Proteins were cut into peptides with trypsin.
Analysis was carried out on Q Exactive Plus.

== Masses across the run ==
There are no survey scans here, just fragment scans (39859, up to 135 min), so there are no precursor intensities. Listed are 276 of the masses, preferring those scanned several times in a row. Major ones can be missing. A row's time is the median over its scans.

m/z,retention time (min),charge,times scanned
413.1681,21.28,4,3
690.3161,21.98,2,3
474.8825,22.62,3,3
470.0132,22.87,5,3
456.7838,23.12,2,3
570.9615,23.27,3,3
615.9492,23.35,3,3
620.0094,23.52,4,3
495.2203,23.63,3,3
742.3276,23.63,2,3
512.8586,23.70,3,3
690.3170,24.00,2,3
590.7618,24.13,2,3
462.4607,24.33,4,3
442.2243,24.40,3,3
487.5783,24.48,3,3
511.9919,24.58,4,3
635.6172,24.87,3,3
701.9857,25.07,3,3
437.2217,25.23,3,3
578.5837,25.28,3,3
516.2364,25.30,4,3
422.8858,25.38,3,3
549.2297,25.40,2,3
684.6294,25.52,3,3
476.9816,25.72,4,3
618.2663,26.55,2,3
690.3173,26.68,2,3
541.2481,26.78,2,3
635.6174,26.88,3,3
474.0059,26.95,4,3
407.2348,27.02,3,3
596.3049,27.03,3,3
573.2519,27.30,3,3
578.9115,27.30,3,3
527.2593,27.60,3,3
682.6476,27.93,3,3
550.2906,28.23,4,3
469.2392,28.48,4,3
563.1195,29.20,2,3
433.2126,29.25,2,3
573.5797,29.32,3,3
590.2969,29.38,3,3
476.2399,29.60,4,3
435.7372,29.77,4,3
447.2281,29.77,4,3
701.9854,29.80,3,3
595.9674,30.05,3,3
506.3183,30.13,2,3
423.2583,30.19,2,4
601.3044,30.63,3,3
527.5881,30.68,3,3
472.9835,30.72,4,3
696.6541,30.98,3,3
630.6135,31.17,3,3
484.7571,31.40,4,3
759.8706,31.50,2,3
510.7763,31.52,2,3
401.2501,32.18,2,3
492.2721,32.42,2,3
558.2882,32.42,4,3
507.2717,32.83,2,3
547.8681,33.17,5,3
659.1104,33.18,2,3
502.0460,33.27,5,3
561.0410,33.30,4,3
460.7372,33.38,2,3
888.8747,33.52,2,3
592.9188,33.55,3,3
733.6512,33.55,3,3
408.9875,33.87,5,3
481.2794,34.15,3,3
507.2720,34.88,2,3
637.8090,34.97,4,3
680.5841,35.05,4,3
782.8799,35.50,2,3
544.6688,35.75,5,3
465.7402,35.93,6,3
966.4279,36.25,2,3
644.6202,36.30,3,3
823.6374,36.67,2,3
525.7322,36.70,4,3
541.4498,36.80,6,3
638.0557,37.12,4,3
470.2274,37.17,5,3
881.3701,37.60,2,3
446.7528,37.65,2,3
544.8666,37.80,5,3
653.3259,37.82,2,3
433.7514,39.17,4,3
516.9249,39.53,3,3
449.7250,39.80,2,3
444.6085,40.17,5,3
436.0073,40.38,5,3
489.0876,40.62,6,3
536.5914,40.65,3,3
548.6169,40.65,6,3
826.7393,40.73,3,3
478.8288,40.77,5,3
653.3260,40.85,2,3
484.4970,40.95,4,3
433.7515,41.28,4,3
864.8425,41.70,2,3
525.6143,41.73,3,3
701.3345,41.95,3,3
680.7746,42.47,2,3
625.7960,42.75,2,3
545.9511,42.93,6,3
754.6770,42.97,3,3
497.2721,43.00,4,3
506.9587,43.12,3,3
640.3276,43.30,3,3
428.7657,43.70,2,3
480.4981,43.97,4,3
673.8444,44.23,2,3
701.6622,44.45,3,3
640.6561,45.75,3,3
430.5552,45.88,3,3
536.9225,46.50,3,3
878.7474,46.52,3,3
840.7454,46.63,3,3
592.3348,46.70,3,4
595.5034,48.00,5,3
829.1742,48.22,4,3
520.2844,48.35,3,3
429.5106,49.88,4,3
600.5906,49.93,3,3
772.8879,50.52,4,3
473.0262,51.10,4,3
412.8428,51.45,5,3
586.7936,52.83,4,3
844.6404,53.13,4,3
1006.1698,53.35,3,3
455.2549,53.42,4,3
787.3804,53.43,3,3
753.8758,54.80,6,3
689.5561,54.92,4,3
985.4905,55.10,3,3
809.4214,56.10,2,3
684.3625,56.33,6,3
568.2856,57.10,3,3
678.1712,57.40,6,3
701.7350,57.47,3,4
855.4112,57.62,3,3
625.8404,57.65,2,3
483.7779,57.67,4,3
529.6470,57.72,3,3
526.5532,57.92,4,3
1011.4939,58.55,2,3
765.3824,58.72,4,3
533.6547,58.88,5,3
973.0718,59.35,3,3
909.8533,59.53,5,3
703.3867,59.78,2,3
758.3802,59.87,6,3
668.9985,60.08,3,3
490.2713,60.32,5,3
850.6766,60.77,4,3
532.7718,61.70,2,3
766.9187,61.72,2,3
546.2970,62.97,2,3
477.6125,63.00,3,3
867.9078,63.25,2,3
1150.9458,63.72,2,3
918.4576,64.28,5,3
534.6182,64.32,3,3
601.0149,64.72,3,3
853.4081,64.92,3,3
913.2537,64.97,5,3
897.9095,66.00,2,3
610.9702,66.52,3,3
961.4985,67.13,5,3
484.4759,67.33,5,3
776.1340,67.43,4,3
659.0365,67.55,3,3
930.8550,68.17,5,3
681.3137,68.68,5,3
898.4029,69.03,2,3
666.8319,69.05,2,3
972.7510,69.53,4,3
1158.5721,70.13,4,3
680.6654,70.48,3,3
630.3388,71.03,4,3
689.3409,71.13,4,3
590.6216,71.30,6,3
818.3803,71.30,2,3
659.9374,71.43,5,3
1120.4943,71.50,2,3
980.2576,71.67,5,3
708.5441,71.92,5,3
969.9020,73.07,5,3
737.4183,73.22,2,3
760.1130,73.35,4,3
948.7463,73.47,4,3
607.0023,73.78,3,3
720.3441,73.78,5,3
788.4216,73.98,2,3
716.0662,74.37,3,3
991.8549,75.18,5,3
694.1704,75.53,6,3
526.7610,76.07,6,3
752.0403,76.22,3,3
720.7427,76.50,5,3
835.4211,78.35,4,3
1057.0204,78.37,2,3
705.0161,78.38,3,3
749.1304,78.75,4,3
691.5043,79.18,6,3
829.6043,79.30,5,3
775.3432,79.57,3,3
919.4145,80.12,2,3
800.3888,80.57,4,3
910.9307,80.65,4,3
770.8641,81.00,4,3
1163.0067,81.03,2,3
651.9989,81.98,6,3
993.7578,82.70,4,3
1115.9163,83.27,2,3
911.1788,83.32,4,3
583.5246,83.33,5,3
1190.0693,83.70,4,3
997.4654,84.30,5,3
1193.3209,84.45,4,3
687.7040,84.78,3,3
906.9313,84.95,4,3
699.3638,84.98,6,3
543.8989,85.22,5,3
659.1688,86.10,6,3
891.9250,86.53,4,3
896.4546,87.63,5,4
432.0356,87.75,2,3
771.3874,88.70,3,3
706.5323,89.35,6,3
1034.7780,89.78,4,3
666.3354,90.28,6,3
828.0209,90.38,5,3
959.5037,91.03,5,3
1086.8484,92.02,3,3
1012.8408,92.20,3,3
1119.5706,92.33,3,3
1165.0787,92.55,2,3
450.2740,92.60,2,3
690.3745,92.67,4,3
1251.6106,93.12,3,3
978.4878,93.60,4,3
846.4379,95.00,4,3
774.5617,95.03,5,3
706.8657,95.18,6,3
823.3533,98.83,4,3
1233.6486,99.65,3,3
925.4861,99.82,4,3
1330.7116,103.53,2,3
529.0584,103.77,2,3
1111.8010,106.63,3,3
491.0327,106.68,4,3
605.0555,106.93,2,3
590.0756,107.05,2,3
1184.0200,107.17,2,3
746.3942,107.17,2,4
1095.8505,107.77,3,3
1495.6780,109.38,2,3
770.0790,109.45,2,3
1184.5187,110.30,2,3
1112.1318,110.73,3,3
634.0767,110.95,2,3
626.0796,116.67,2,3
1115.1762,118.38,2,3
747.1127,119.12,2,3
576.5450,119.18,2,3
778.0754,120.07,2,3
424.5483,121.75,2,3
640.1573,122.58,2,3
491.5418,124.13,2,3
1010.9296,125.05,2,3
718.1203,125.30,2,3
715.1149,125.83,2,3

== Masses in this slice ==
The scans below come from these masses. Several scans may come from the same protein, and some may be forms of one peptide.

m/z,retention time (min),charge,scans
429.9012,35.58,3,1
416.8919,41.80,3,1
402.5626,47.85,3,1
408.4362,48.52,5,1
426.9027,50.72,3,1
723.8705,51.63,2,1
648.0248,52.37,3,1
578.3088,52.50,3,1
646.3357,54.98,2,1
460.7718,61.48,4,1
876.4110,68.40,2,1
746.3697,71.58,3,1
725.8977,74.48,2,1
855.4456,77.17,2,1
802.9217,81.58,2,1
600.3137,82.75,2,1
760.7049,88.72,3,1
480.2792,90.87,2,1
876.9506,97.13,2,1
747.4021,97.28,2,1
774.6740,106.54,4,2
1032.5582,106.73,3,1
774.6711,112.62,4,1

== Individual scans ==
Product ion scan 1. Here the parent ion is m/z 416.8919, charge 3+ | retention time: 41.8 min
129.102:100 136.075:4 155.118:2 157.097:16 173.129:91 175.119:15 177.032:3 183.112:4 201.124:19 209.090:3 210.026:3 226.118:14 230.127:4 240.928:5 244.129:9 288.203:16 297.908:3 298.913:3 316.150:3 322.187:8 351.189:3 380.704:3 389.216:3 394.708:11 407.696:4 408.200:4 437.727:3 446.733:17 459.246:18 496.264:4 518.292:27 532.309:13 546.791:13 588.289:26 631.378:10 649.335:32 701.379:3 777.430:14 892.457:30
Likeliest peptide: GVTVDKMTELR
Assignment confidence: 99%
Peaks accounted for:
175.119: y(1) +R
288.203: y(2) +L
518.292: y(4) +TE
649.335: y(5) +M
777.430: y(6) +K
389.216: y(6)^2
892.457: y(7) +D
446.733: y(7)^2
496.264: y(8)^2 +V
546.791: y(9)^2 +T
157.097: b(2) +GV
380.704: y(6)-17^2
437.727: y(7)-18^2
408.200: b(8)-17^2
129.102: a(2)
173.129: int. VT-28
183.112: int. VT-18
201.124: int. VT
244.129: int. DK
316.150: int. TVD

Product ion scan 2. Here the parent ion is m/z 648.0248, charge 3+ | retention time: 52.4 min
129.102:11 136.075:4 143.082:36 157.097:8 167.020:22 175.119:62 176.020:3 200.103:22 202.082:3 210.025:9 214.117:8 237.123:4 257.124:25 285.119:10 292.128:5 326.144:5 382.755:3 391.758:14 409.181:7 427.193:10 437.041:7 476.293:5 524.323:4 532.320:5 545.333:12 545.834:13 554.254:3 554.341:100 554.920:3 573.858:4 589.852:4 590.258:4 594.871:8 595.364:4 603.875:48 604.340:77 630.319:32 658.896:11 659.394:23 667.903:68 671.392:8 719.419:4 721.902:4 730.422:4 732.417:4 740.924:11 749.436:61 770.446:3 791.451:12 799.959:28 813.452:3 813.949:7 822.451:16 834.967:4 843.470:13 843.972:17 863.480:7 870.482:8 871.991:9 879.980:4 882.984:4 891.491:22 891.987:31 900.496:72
Likeliest peptide: [Carbamyl]-VGGSTYQVPVEVRPVRR
Assignment confidence: 90%
Peaks accounted for:
175.119: y(1) +R
391.758: y(6)^2
554.341: y(9)^2 +PVE
603.875: y(10)^2 +V
667.903: y(11)^2 +Q
749.436: y(12)^2 +Y
799.959: y(13)^2 +T
843.470: y(14)^2 +S
871.991: y(15)^2 +G
900.496: y(16)^2 +G
143.082: b(1) +[Carbamyl]-V
200.103: b(2) +G
257.124: b(3) +G
545.333: y(9)-18^2
594.871: y(10)-18^2
595.364: y(10)-17^2
658.896: y(11)-18^2
659.394: y(11)-17^2
740.924: y(12)-17^2
791.451: y(13)-17^2
834.967: y(14)-17^2
863.480: y(15)-17^2
891.491: y(16)-18^2
891.987: y(16)-17^2
326.144: b(4)-18
427.193: b(5)-18
590.258: b(6)-18
202.082: int. GGS
292.128: int. YQ
136.075: Y immonium
545.834: y(9)-18^2 iso1
843.972: y(14)^2 iso1

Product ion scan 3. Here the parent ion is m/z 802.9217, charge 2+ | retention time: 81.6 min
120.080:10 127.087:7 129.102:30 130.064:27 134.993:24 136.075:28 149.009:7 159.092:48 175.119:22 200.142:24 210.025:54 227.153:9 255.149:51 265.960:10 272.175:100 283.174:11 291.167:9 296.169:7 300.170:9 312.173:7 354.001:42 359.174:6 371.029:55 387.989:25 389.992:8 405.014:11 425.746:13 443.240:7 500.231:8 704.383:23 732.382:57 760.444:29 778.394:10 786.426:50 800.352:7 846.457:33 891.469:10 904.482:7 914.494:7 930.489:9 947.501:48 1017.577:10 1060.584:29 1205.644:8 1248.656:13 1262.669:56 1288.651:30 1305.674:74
Likeliest peptide: WLGGMLTNWK[Carbamyl]TVR
Assignment confidence: 85%
Alternatives: another sequence or form (confidence 15%)
Peaks accounted for:
175.119: y(1) +R
846.457: y(6)
947.501: y(7) +T
1060.584: y(8) +L
1248.656: y(10) +GM
1305.674: y(11) +G
300.170: b(2) +WL
930.489: y(7)-17
1288.651: y(11)-17
272.175: a(2)
359.174: int. LGGM
159.092: W immonium

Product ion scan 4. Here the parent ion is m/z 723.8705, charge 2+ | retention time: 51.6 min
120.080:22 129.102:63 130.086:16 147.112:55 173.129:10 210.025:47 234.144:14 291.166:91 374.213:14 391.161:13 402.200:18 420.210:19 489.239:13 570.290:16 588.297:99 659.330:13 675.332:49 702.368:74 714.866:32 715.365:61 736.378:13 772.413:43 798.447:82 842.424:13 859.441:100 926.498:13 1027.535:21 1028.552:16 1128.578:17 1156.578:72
Likeliest peptide: [Carbamyl]-MRLNTLSPAEGSK
Assignment confidence: 85%
Alternatives: another sequence or form (confidence 15%)
Peaks accounted for:
147.112: y(1) +K
234.144: y(2) +S
291.166: y(3) +G
420.210: y(4) +E
588.297: y(6) +PA
675.332: y(7) +S
659.330: b(5)
772.413: b(6) +L
859.441: b(7) +S
1027.535: b(9) +PA
1156.578: b(10) +E
129.102: y(1)-18
130.086: y(1)-17
402.200: y(4)-18
570.290: y(6)-18
842.424: b(7)-17
1128.578: a(10)
714.866: prec-18^2
715.365: prec-17^2

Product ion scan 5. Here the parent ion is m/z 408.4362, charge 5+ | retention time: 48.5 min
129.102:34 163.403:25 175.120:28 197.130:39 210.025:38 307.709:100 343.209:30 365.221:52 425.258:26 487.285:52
Likeliest peptide: PVIKVRENEPFDVALRR
Assignment confidence: 90%
Peaks accounted for:
175.120: y(1) +R
307.709: y(5)^2
365.221: y(6)^2 +D
487.285: y(8)^2 +PF
197.130: b(2) +PV

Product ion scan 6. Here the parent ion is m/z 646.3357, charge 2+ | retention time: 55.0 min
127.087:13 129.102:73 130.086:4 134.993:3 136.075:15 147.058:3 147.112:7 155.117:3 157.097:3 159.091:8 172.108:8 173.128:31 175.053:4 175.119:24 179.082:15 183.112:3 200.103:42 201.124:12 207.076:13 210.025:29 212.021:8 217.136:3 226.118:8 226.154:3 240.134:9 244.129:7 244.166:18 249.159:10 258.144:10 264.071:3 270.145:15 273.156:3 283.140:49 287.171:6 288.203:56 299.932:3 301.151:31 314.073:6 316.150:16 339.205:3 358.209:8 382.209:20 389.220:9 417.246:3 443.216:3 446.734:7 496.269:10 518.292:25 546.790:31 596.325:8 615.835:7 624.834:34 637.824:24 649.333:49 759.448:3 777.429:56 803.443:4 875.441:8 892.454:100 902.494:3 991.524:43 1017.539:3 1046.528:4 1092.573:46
Relative to scan 1, the neutral mass is about 43.00 Da heavier. Shared peaks include that scan's y(4), y(5), y(6), y(6)^2, y(7), y(7)^2, y(8)^2 and y(9)^2. Shifted by that mass: that scan's b(2) to 200.103.
Likeliest peptide: [Carbamyl]-GVTVDKMTELR
Assignment confidence: 85%
Alternatives: another sequence or form (confidence 15%)
Peaks accounted for:
175.119: y(1) +R
288.203: y(2) +L
417.246: y(3) +E
518.292: y(4) +T
649.333: y(5) +M
777.429: y(6) +K
389.220: y(6)^2
892.454: y(7) +D
446.734: y(7)^2
991.524: y(8) +V
496.269: y(8)^2
1092.573: y(9) +T
546.790: y(9)^2
596.325: y(10)^2 +V
200.103: b(2) +[Carbamyl]-GV
301.151: b(3) +T
283.140: b(3)-18
382.209: b(4)-18
172.108: a(2)
273.156: a(3)
637.824: prec-17^2
173.128: int. VT-28
183.112: int. VT-18
201.124: int. VT
244.129: int. DK
316.150: int. TVD

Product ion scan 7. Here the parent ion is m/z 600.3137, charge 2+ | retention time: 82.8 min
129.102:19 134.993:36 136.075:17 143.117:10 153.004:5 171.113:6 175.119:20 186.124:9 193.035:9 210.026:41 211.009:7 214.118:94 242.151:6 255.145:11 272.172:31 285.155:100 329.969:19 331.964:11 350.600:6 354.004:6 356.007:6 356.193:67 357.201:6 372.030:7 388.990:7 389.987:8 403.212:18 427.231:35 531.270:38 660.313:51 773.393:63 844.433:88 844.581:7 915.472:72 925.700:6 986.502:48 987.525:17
Likeliest peptide: [Carbamyl]-AVAAALEQMPR
Assignment confidence: 90%
Peaks accounted for:
175.119: y(1) +R
272.172: y(2) +P
403.212: y(3) +M
531.270: y(4) +Q
660.313: y(5) +E
773.393: y(6) +L
844.433: y(7) +A
915.472: y(8) +A
986.502: y(9) +A
214.118: b(2) +[Carbamyl]-AV
285.155: b(3) +A
356.193: b(4) +A
427.231: b(5) +A
255.145: y(2)-17
186.124: a(2)
143.117: int. VA-28
171.113: int. VA
242.151: int. VAA

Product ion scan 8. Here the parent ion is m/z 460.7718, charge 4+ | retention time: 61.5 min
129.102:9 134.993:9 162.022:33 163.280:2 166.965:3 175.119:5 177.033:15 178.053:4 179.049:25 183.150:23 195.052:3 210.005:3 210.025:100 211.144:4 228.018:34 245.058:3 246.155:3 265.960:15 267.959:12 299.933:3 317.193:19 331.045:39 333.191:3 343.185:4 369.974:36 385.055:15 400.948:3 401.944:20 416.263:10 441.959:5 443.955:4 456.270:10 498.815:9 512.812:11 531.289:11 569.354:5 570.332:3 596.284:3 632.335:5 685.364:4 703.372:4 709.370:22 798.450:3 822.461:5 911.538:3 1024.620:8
Likeliest peptide: LKDGRLDILIATDVAAR
Assignment confidence: 99%
Peaks accounted for:
175.119: y(1) +R
246.155: y(2) +A
317.193: y(3) +A
416.263: y(4) +V
531.289: y(5) +D
632.335: y(6) +T
703.372: y(7) +A
570.332: b(5)
798.450: b(7) +LD
911.538: b(8) +I
456.270: b(8)^2
1024.620: b(9) +L
512.812: b(9)^2
569.354: b(10)^2 +I
685.364: y(7)-18
343.185: y(7)-18^2

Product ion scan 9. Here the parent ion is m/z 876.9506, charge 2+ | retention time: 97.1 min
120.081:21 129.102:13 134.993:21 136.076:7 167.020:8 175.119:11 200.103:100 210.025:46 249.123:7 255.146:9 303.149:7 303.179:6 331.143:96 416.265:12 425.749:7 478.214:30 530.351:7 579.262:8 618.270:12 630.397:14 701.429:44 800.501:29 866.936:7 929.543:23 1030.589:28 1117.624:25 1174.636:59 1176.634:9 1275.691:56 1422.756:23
Likeliest peptide: [Carbamyl]-GVMFTGSTEVATLLQR
Assignment confidence: 90%
Peaks accounted for:
175.119: y(1) +R
303.179: y(2) +Q
416.265: y(3) +L
630.397: y(5) +TL
701.429: y(6) +A
800.501: y(7) +V
929.543: y(8) +E
1030.589: y(9) +T
1117.624: y(10) +S
1174.636: y(11) +G
1275.691: y(12) +T
1422.756: y(13) +F
200.103: b(2) +[Carbamyl]-GV
331.143: b(3) +M
478.214: b(4) +F
579.262: b(5) +T
618.270: b(6)-18
303.149: a(3)
249.123: int. FT
120.081: F immonium

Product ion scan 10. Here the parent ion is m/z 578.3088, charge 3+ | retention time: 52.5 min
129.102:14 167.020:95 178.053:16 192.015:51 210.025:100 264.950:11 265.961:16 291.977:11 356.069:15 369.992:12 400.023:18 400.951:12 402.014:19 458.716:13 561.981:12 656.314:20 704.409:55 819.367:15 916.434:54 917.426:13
Likeliest peptide: ARYLSLLPYTDRHQ
Assignment confidence: 90%
Peaks accounted for:
656.314: y(5)
819.367: y(6) +Y
916.434: y(7) +P
458.716: y(7)^2
704.409: b(6)

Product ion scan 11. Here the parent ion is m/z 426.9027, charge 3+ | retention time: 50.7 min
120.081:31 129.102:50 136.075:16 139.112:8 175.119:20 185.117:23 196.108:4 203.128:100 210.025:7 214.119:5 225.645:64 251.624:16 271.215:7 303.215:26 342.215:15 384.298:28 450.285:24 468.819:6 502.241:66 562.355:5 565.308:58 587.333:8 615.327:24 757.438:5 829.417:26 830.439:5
Likeliest peptide: [Gln->pyro-Glu]-QAYRIVDFKR
Assignment confidence: 99%
Peaks accounted for:
175.119: y(1) +R
303.215: y(2) +K
450.285: y(3) +F
225.645: y(3)^2
565.308: y(4) +D
502.241: b(4)
251.624: b(4)^2
615.327: b(5) +I
829.417: b(7) +VD
587.333: a(5)
120.081: F immonium
136.075: Y immonium

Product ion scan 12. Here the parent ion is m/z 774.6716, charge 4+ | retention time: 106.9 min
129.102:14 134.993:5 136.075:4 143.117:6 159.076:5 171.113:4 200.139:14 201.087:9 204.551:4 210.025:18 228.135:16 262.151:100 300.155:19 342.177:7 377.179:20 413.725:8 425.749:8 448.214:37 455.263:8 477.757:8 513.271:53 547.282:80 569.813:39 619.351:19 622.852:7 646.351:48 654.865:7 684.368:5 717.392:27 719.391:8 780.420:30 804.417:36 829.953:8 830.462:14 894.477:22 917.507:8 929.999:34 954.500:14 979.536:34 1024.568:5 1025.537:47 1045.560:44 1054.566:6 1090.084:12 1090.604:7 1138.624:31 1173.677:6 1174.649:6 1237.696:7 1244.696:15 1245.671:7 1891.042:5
Likeliest peptide: [Carbamyl]-ALNLQDKQAIVAEVSEVAKGALSAVVADSR
Assignment confidence: 40%
Alternatives: another sequence or form (confidence 60%)
Peaks accounted for:
262.151: y(2) +SR
377.179: y(3) +D
448.214: y(4) +A
547.282: y(5) +V
646.351: y(6) +V
717.392: y(7) +A
804.417: y(8) +S
917.507: y(9) +L
1045.560: y(11) +GA
1173.677: y(12) +K
1244.696: y(13) +A
622.852: y(13)^2
780.420: y(16)^2 +SEV
829.953: y(17)^2 +V
894.477: y(18)^2 +E
929.999: y(19)^2 +A
979.536: y(20)^2 +V
228.135: b(2) +[Carbamyl]-AL
342.177: b(3) +N
455.263: b(4) +L
413.725: b(7)^2 +QDK
954.500: b(8) +Q
477.757: b(8)^2
1025.537: b(9) +A
513.271: b(9)^2
1138.624: b(10) +I
569.813: b(10)^2
1237.696: b(11) +V
619.351: b(11)^2
654.865: b(12)^2 +A
719.391: b(13)^2 +E
684.368: b(19)^3
1054.566: b(20)^2 +G
1090.084: b(21)^2 +A
200.139: a(2)
143.117: int. VA-28
159.076: int. SA
171.113: int. VA
201.087: int. AE
300.155: int. VAE

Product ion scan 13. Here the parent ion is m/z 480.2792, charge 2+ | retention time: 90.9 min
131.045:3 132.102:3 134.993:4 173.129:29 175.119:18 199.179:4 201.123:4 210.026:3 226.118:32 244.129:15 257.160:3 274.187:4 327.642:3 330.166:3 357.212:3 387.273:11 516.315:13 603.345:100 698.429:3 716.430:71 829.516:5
Likeliest peptide: [Carbamyl]-SILSELVR
Assignment confidence: 90%
Peaks accounted for:
175.119: y(1) +R
274.187: y(2) +V
387.273: y(3) +L
516.315: y(4) +E
603.345: y(5) +S
716.430: y(6) +L
829.516: y(7) +I
131.045: b(1) +[Carbamyl]-S
244.129: b(2) +I
357.212: b(3) +L
257.160: y(2)-17
226.118: b(2)-18
173.129: int. LS-28
201.123: int. LS
330.166: int. LSE

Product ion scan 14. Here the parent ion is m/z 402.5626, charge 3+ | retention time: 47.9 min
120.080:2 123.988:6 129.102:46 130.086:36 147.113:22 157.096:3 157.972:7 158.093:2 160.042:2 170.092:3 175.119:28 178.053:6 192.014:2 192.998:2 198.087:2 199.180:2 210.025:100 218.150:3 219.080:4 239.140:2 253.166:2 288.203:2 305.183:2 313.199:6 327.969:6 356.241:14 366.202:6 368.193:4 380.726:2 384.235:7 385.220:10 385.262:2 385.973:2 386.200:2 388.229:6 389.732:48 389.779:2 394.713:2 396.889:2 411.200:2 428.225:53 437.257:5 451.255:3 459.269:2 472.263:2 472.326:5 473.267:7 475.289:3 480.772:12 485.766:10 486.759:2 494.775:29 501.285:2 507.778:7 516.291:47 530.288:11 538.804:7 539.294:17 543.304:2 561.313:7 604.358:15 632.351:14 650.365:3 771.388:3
Likeliest peptide: [Carbamyl]-IRDFRGLSAK
Assignment confidence: 90%
Peaks accounted for:
147.113: y(1) +K
218.150: y(2) +A
305.183: y(3) +S
475.289: y(5) +GL
389.732: y(7)^2 +FR
157.096: b(1) +[Carbamyl]-I
313.199: b(2) +R
428.225: b(3) +D
366.202: b(5)^2 +FR
394.713: b(6)^2 +G
451.255: b(7)^2 +L
494.775: b(8)^2 +S
530.288: b(9)^2 +A
130.086: y(1)-17
380.726: y(7)-18^2
516.291: y(9)-18^2
411.200: b(3)-17
771.388: b(6)-17
386.200: b(6)-17^2
485.766: b(8)-18^2
129.102: a(1)
396.889: prec-17^3
120.080: F immonium

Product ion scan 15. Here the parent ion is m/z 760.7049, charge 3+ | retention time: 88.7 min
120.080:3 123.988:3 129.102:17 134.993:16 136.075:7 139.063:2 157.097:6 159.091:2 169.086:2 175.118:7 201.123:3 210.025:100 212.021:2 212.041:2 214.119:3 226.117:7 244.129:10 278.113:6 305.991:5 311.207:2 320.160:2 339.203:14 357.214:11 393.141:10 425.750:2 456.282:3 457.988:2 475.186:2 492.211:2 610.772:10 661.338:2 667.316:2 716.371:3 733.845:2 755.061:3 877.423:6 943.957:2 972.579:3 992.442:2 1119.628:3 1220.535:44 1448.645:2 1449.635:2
Likeliest peptide: [Carbamyl]-ISLVVNYDIPMDSESYVHR
Assignment confidence: 85%
Alternatives: another sequence or form (confidence 15%)
Peaks accounted for:
175.118: y(1) +R
661.338: y(5)
877.423: y(7) +SE
992.442: y(8) +D
1220.535: y(10) +PM
610.772: y(10)^2
667.316: y(11)^2 +I
1448.645: y(12) +D
157.097: b(1) +[Carbamyl]-I
244.129: b(2) +S
357.214: b(3) +L
456.282: b(4) +V
226.117: b(2)-18
339.203: b(3)-18
129.102: a(1)
201.123: int. SL
214.119: int. VN
278.113: int. NY
393.141: int. NYD
492.211: int. VNYD
136.075: Y immonium

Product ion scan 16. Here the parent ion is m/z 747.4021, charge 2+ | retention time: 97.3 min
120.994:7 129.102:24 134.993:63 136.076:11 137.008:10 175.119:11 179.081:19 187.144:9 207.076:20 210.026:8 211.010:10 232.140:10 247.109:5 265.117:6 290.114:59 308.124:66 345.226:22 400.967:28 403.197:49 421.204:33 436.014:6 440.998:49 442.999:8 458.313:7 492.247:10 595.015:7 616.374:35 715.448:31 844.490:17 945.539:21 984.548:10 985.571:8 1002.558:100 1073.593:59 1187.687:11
Likeliest peptide: [Carbamyl]-YTLAGTEVSALLGR
Assignment confidence: 90%
Peaks accounted for:
175.119: y(1) +R
232.140: y(2) +G
345.226: y(3) +L
458.313: y(4) +L
616.374: y(6) +SA
715.448: y(7) +V
844.490: y(8) +E
945.539: y(9) +T
1002.558: y(10) +G
1073.593: y(11) +A
207.076: b(1) +[Carbamyl]-Y
308.124: b(2) +T
421.204: b(3) +L
492.247: b(4) +A
984.548: y(10)-18
290.114: b(2)-18
403.197: b(3)-18
179.081: a(1)
136.076: Y immonium

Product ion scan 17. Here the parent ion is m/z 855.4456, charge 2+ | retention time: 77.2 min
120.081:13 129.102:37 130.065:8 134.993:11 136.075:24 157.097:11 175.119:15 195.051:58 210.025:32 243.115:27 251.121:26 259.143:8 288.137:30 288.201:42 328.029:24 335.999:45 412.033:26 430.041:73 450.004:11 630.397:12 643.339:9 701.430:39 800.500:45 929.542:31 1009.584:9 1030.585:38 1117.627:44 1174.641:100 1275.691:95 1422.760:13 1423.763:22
Against scan 9, this peptide measures about 43.01 Da lighter. Recurring here: scan 9's y(6), y(7), y(8), y(9), y(10), y(11), y(12) and y(13). Shifted by that mass: scan 9's b(2) to 157.097, b(3) to 288.137.
Likeliest peptide: GVMFTGSTEVATLLQR
Assignment confidence: 99%
Peaks accounted for:
175.119: y(1) +R
630.397: y(5)
701.430: y(6) +A
800.500: y(7) +V
929.542: y(8) +E
1030.585: y(9) +T
1117.627: y(10) +S
1174.641: y(11) +G
1275.691: y(12) +T
1422.760: y(13) +F
157.097: b(2) +GV
288.137: b(3) +M
129.102: a(2)
120.081: F immonium
1423.763: y(13) iso1

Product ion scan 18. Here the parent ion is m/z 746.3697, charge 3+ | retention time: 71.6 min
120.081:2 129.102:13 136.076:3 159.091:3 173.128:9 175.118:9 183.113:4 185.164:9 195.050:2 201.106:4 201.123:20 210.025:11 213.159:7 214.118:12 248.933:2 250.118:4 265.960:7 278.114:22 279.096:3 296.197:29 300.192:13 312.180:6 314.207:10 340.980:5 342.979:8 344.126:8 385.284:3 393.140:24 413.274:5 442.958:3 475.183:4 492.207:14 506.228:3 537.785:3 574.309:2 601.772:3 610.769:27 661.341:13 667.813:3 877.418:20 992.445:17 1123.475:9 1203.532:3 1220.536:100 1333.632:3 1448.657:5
Relative to scan 15, the neutral mass is about 43.01 Da lighter. Recurring here: that scan's y(1), y(5), y(7), y(8), y(10), y(10)^2 and y(12). Shifted by that mass: that scan's b(2) to 201.123, b(3) to 314.207, b(4) to 413.274.
Likeliest peptide: ISLVVNYDIPMDSESYVHR
Assignment confidence: 99%
Peaks accounted for:
175.118: y(1) +R
312.180: y(2) +H
574.309: y(4) +YV
661.341: y(5) +S
877.418: y(7) +SE
992.445: y(8) +D
1123.475: y(9) +M
1220.536: y(10) +P
610.769: y(10)^2
1333.632: y(11) +I
1448.657: y(12) +D
201.123: b(2) +IS
314.207: b(3) +L
413.274: b(4) +V
601.772: y(10)-18^2
183.113: b(2)-18
296.197: b(3)-18
173.128: a(2)
185.164: int. LV-28
213.159: int. LV
214.118: int. VN
250.118: int. NY-28
278.114: int. NY
279.096: int. YD
300.192: int. SLV
344.126: int. PMD
393.140: int. NYD
492.207: int. VNYD
136.076: Y immonium

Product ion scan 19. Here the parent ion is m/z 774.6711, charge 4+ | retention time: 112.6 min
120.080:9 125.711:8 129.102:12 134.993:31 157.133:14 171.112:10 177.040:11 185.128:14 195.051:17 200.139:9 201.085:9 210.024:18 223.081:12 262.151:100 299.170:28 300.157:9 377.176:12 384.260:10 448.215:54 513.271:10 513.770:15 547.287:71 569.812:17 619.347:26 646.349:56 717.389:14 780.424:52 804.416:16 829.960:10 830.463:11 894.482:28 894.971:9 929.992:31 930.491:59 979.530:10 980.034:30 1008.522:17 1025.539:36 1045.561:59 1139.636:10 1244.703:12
Likeliest peptide: ALNLQDK[Carbamyl]QAIVAEVSEVAKGALSAVVADSR
Assignment confidence: 65%
Alternatives: another sequence or form (confidence 35%)
Peaks accounted for:
262.151: y(2) +SR
377.176: y(3) +D
448.215: y(4) +A
547.287: y(5) +V
646.349: y(6) +V
717.389: y(7) +A
804.416: y(8) +S
1045.561: y(11) +GAL
1244.703: y(13) +AK
780.424: y(16)^2 +SEV
829.960: y(17)^2 +V
894.482: y(18)^2 +E
929.992: y(19)^2 +A
979.530: y(20)^2 +V
185.128: b(2) +AL
299.170: b(3) +N
1025.539: b(9)
513.271: b(9)^2
569.812: b(10)^2 +I
619.347: b(11)^2 +V
1008.522: b(9)-17
157.133: a(2)
171.112: int. VA
200.139: int. AK
201.085: int. AE
300.157: int. VAE
830.463: y(17)^2 iso1
930.491: y(19)^2 iso1

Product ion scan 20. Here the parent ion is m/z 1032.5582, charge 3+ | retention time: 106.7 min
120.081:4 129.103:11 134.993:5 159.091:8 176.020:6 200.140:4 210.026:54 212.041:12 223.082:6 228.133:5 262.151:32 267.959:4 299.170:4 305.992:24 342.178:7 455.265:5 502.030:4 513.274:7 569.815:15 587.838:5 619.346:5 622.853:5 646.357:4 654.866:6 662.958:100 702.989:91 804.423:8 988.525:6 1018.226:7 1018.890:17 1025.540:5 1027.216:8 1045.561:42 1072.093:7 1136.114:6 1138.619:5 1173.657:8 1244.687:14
Likeliest peptide: [Carbamyl]-ALNLQDKQAIVAEVSEVAKGALSAVVADSR
Assignment confidence: 35%
Alternatives: another sequence or form (confidence 65%)
Peaks accounted for:
262.151: y(2) +SR
646.357: y(6)
804.423: y(8) +SA
1045.561: y(11) +GAL
1173.657: y(12) +K
1244.687: y(13) +A
622.853: y(13)^2
228.133: b(2) +[Carbamyl]-AL
342.178: b(3) +N
455.265: b(4) +L
1025.540: b(9)
513.274: b(9)^2
1138.619: b(10) +I
569.815: b(10)^2
619.346: b(11)^2 +V
654.866: b(12)^2 +A
200.140: a(2)

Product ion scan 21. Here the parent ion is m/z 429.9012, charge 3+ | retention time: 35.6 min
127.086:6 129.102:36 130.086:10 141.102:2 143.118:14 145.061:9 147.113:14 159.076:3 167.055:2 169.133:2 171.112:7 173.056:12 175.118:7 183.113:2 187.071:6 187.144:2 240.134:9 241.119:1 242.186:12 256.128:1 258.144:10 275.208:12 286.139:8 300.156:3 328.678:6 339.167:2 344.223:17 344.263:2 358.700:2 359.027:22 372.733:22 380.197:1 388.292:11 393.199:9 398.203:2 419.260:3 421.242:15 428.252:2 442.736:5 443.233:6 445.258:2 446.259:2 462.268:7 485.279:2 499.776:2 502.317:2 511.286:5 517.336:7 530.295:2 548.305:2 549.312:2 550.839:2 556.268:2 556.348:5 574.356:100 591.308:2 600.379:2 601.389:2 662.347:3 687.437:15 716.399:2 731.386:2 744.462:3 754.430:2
Likeliest peptide: no peptide assigned

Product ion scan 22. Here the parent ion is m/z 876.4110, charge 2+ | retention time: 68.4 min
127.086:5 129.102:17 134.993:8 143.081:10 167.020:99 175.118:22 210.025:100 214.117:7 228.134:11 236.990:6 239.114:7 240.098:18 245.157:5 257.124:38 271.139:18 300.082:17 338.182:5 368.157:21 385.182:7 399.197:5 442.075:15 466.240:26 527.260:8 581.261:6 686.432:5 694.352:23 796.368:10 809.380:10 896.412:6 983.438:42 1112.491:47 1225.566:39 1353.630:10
Likeliest peptide: [Carbamyl]-VQQQLESSDLDQYR
Assignment confidence: 85%
Alternatives: another sequence or form (confidence 15%)
Peaks accounted for:
175.118: y(1) +R
338.182: y(2) +Y
466.240: y(3) +Q
581.261: y(4) +D
694.352: y(5) +L
809.380: y(6) +D
896.412: y(7) +S
983.438: y(8) +S
1112.491: y(9) +E
1225.566: y(10) +L
1353.630: y(11) +Q
143.081: b(1) +[Carbamyl]-V
271.139: b(2) +Q
399.197: b(3) +Q
527.260: b(4) +Q
796.368: y(13)-18^2
257.124: int. QQ
385.182: int. QQQ

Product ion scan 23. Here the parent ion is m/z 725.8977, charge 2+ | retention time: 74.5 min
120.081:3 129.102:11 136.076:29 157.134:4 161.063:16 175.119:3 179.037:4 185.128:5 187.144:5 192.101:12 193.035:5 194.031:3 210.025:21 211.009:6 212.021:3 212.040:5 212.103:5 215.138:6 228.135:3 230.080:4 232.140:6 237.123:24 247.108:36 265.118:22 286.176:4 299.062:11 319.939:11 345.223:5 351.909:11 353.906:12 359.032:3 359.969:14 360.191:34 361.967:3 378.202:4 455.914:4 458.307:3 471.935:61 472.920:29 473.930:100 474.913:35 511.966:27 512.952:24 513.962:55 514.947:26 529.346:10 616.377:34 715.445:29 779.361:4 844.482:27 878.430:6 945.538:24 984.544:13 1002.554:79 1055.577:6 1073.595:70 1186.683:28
Against scan 16, this peptide measures about 43.01 Da lighter. Shared peaks include that scan's y(3), y(4), y(6), y(7), y(8), y(9), y(10) and y(11). Shifted by that mass: that scan's b(2) to 265.118, b(3) to 378.202.
Likeliest peptide: YTLAGTEVSALLGR
Assignment confidence: 99%
Peaks accounted for:
175.119: y(1) +R
232.140: y(2) +G
345.223: y(3) +L
458.307: y(4) +L
529.346: y(5) +A
616.377: y(6) +S
715.445: y(7) +V
844.482: y(8) +E
945.538: y(9) +T
1002.554: y(10) +G
1073.595: y(11) +A
1186.683: y(12) +L
265.118: b(2) +YT
378.202: b(3) +L
984.544: y(10)-18
1055.577: y(11)-18
247.108: b(2)-18
360.191: b(3)-18
237.123: a(2)
157.134: int. LA-28
185.128: int. LA
187.144: int. TL-28
215.138: int. TL
286.176: int. TLA
136.076: Y immonium

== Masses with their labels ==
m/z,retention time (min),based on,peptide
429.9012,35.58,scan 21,unknown
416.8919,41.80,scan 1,GVTVDKMTELR
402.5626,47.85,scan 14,[Carbamyl]-IRDFRGLSAK
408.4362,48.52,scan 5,PVIKVRENEPFDVALRR
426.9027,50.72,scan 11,[Gln->pyro-Glu]-QAYRIVDFKR
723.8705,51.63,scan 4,[Carbamyl]-MRLNTLSPAEGSK
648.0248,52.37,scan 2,[Carbamyl]-VGGSTYQVPVEVRPVRR
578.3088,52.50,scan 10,ARYLSLLPYTDRHQ
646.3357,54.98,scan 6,[Carbamyl]-GVTVDKMTELR
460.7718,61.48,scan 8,LKDGRLDILIATDVAAR
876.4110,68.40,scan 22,[Carbamyl]-VQQQLESSDLDQYR
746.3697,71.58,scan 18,ISLVVNYDIPMDSESYVHR
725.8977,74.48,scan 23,YTLAGTEVSALLGR
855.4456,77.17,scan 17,GVMFTGSTEVATLLQR
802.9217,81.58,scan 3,WLGGMLTNWK[Carbamyl]TVR
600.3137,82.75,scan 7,[Carbamyl]-AVAAALEQMPR
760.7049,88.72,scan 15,[Carbamyl]-ISLVVNYDIPMDSESYVHR
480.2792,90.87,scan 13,[Carbamyl]-SILSELVR
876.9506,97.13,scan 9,[Carbamyl]-GVMFTGSTEVATLLQR
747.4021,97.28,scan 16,[Carbamyl]-YTLAGTEVSALLGR
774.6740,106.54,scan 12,[Carbamyl]-ALNLQDKQAIVAEVSEVAKGALSAVVADSR (only a guess)
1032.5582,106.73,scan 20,[Carbamyl]-ALNLQDKQAIVAEVSEVAKGALSAVVADSR (only a guess)
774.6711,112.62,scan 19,ALNLQDK[Carbamyl]QAIVAEVSEVAKGALSAVVADSR (uncertain)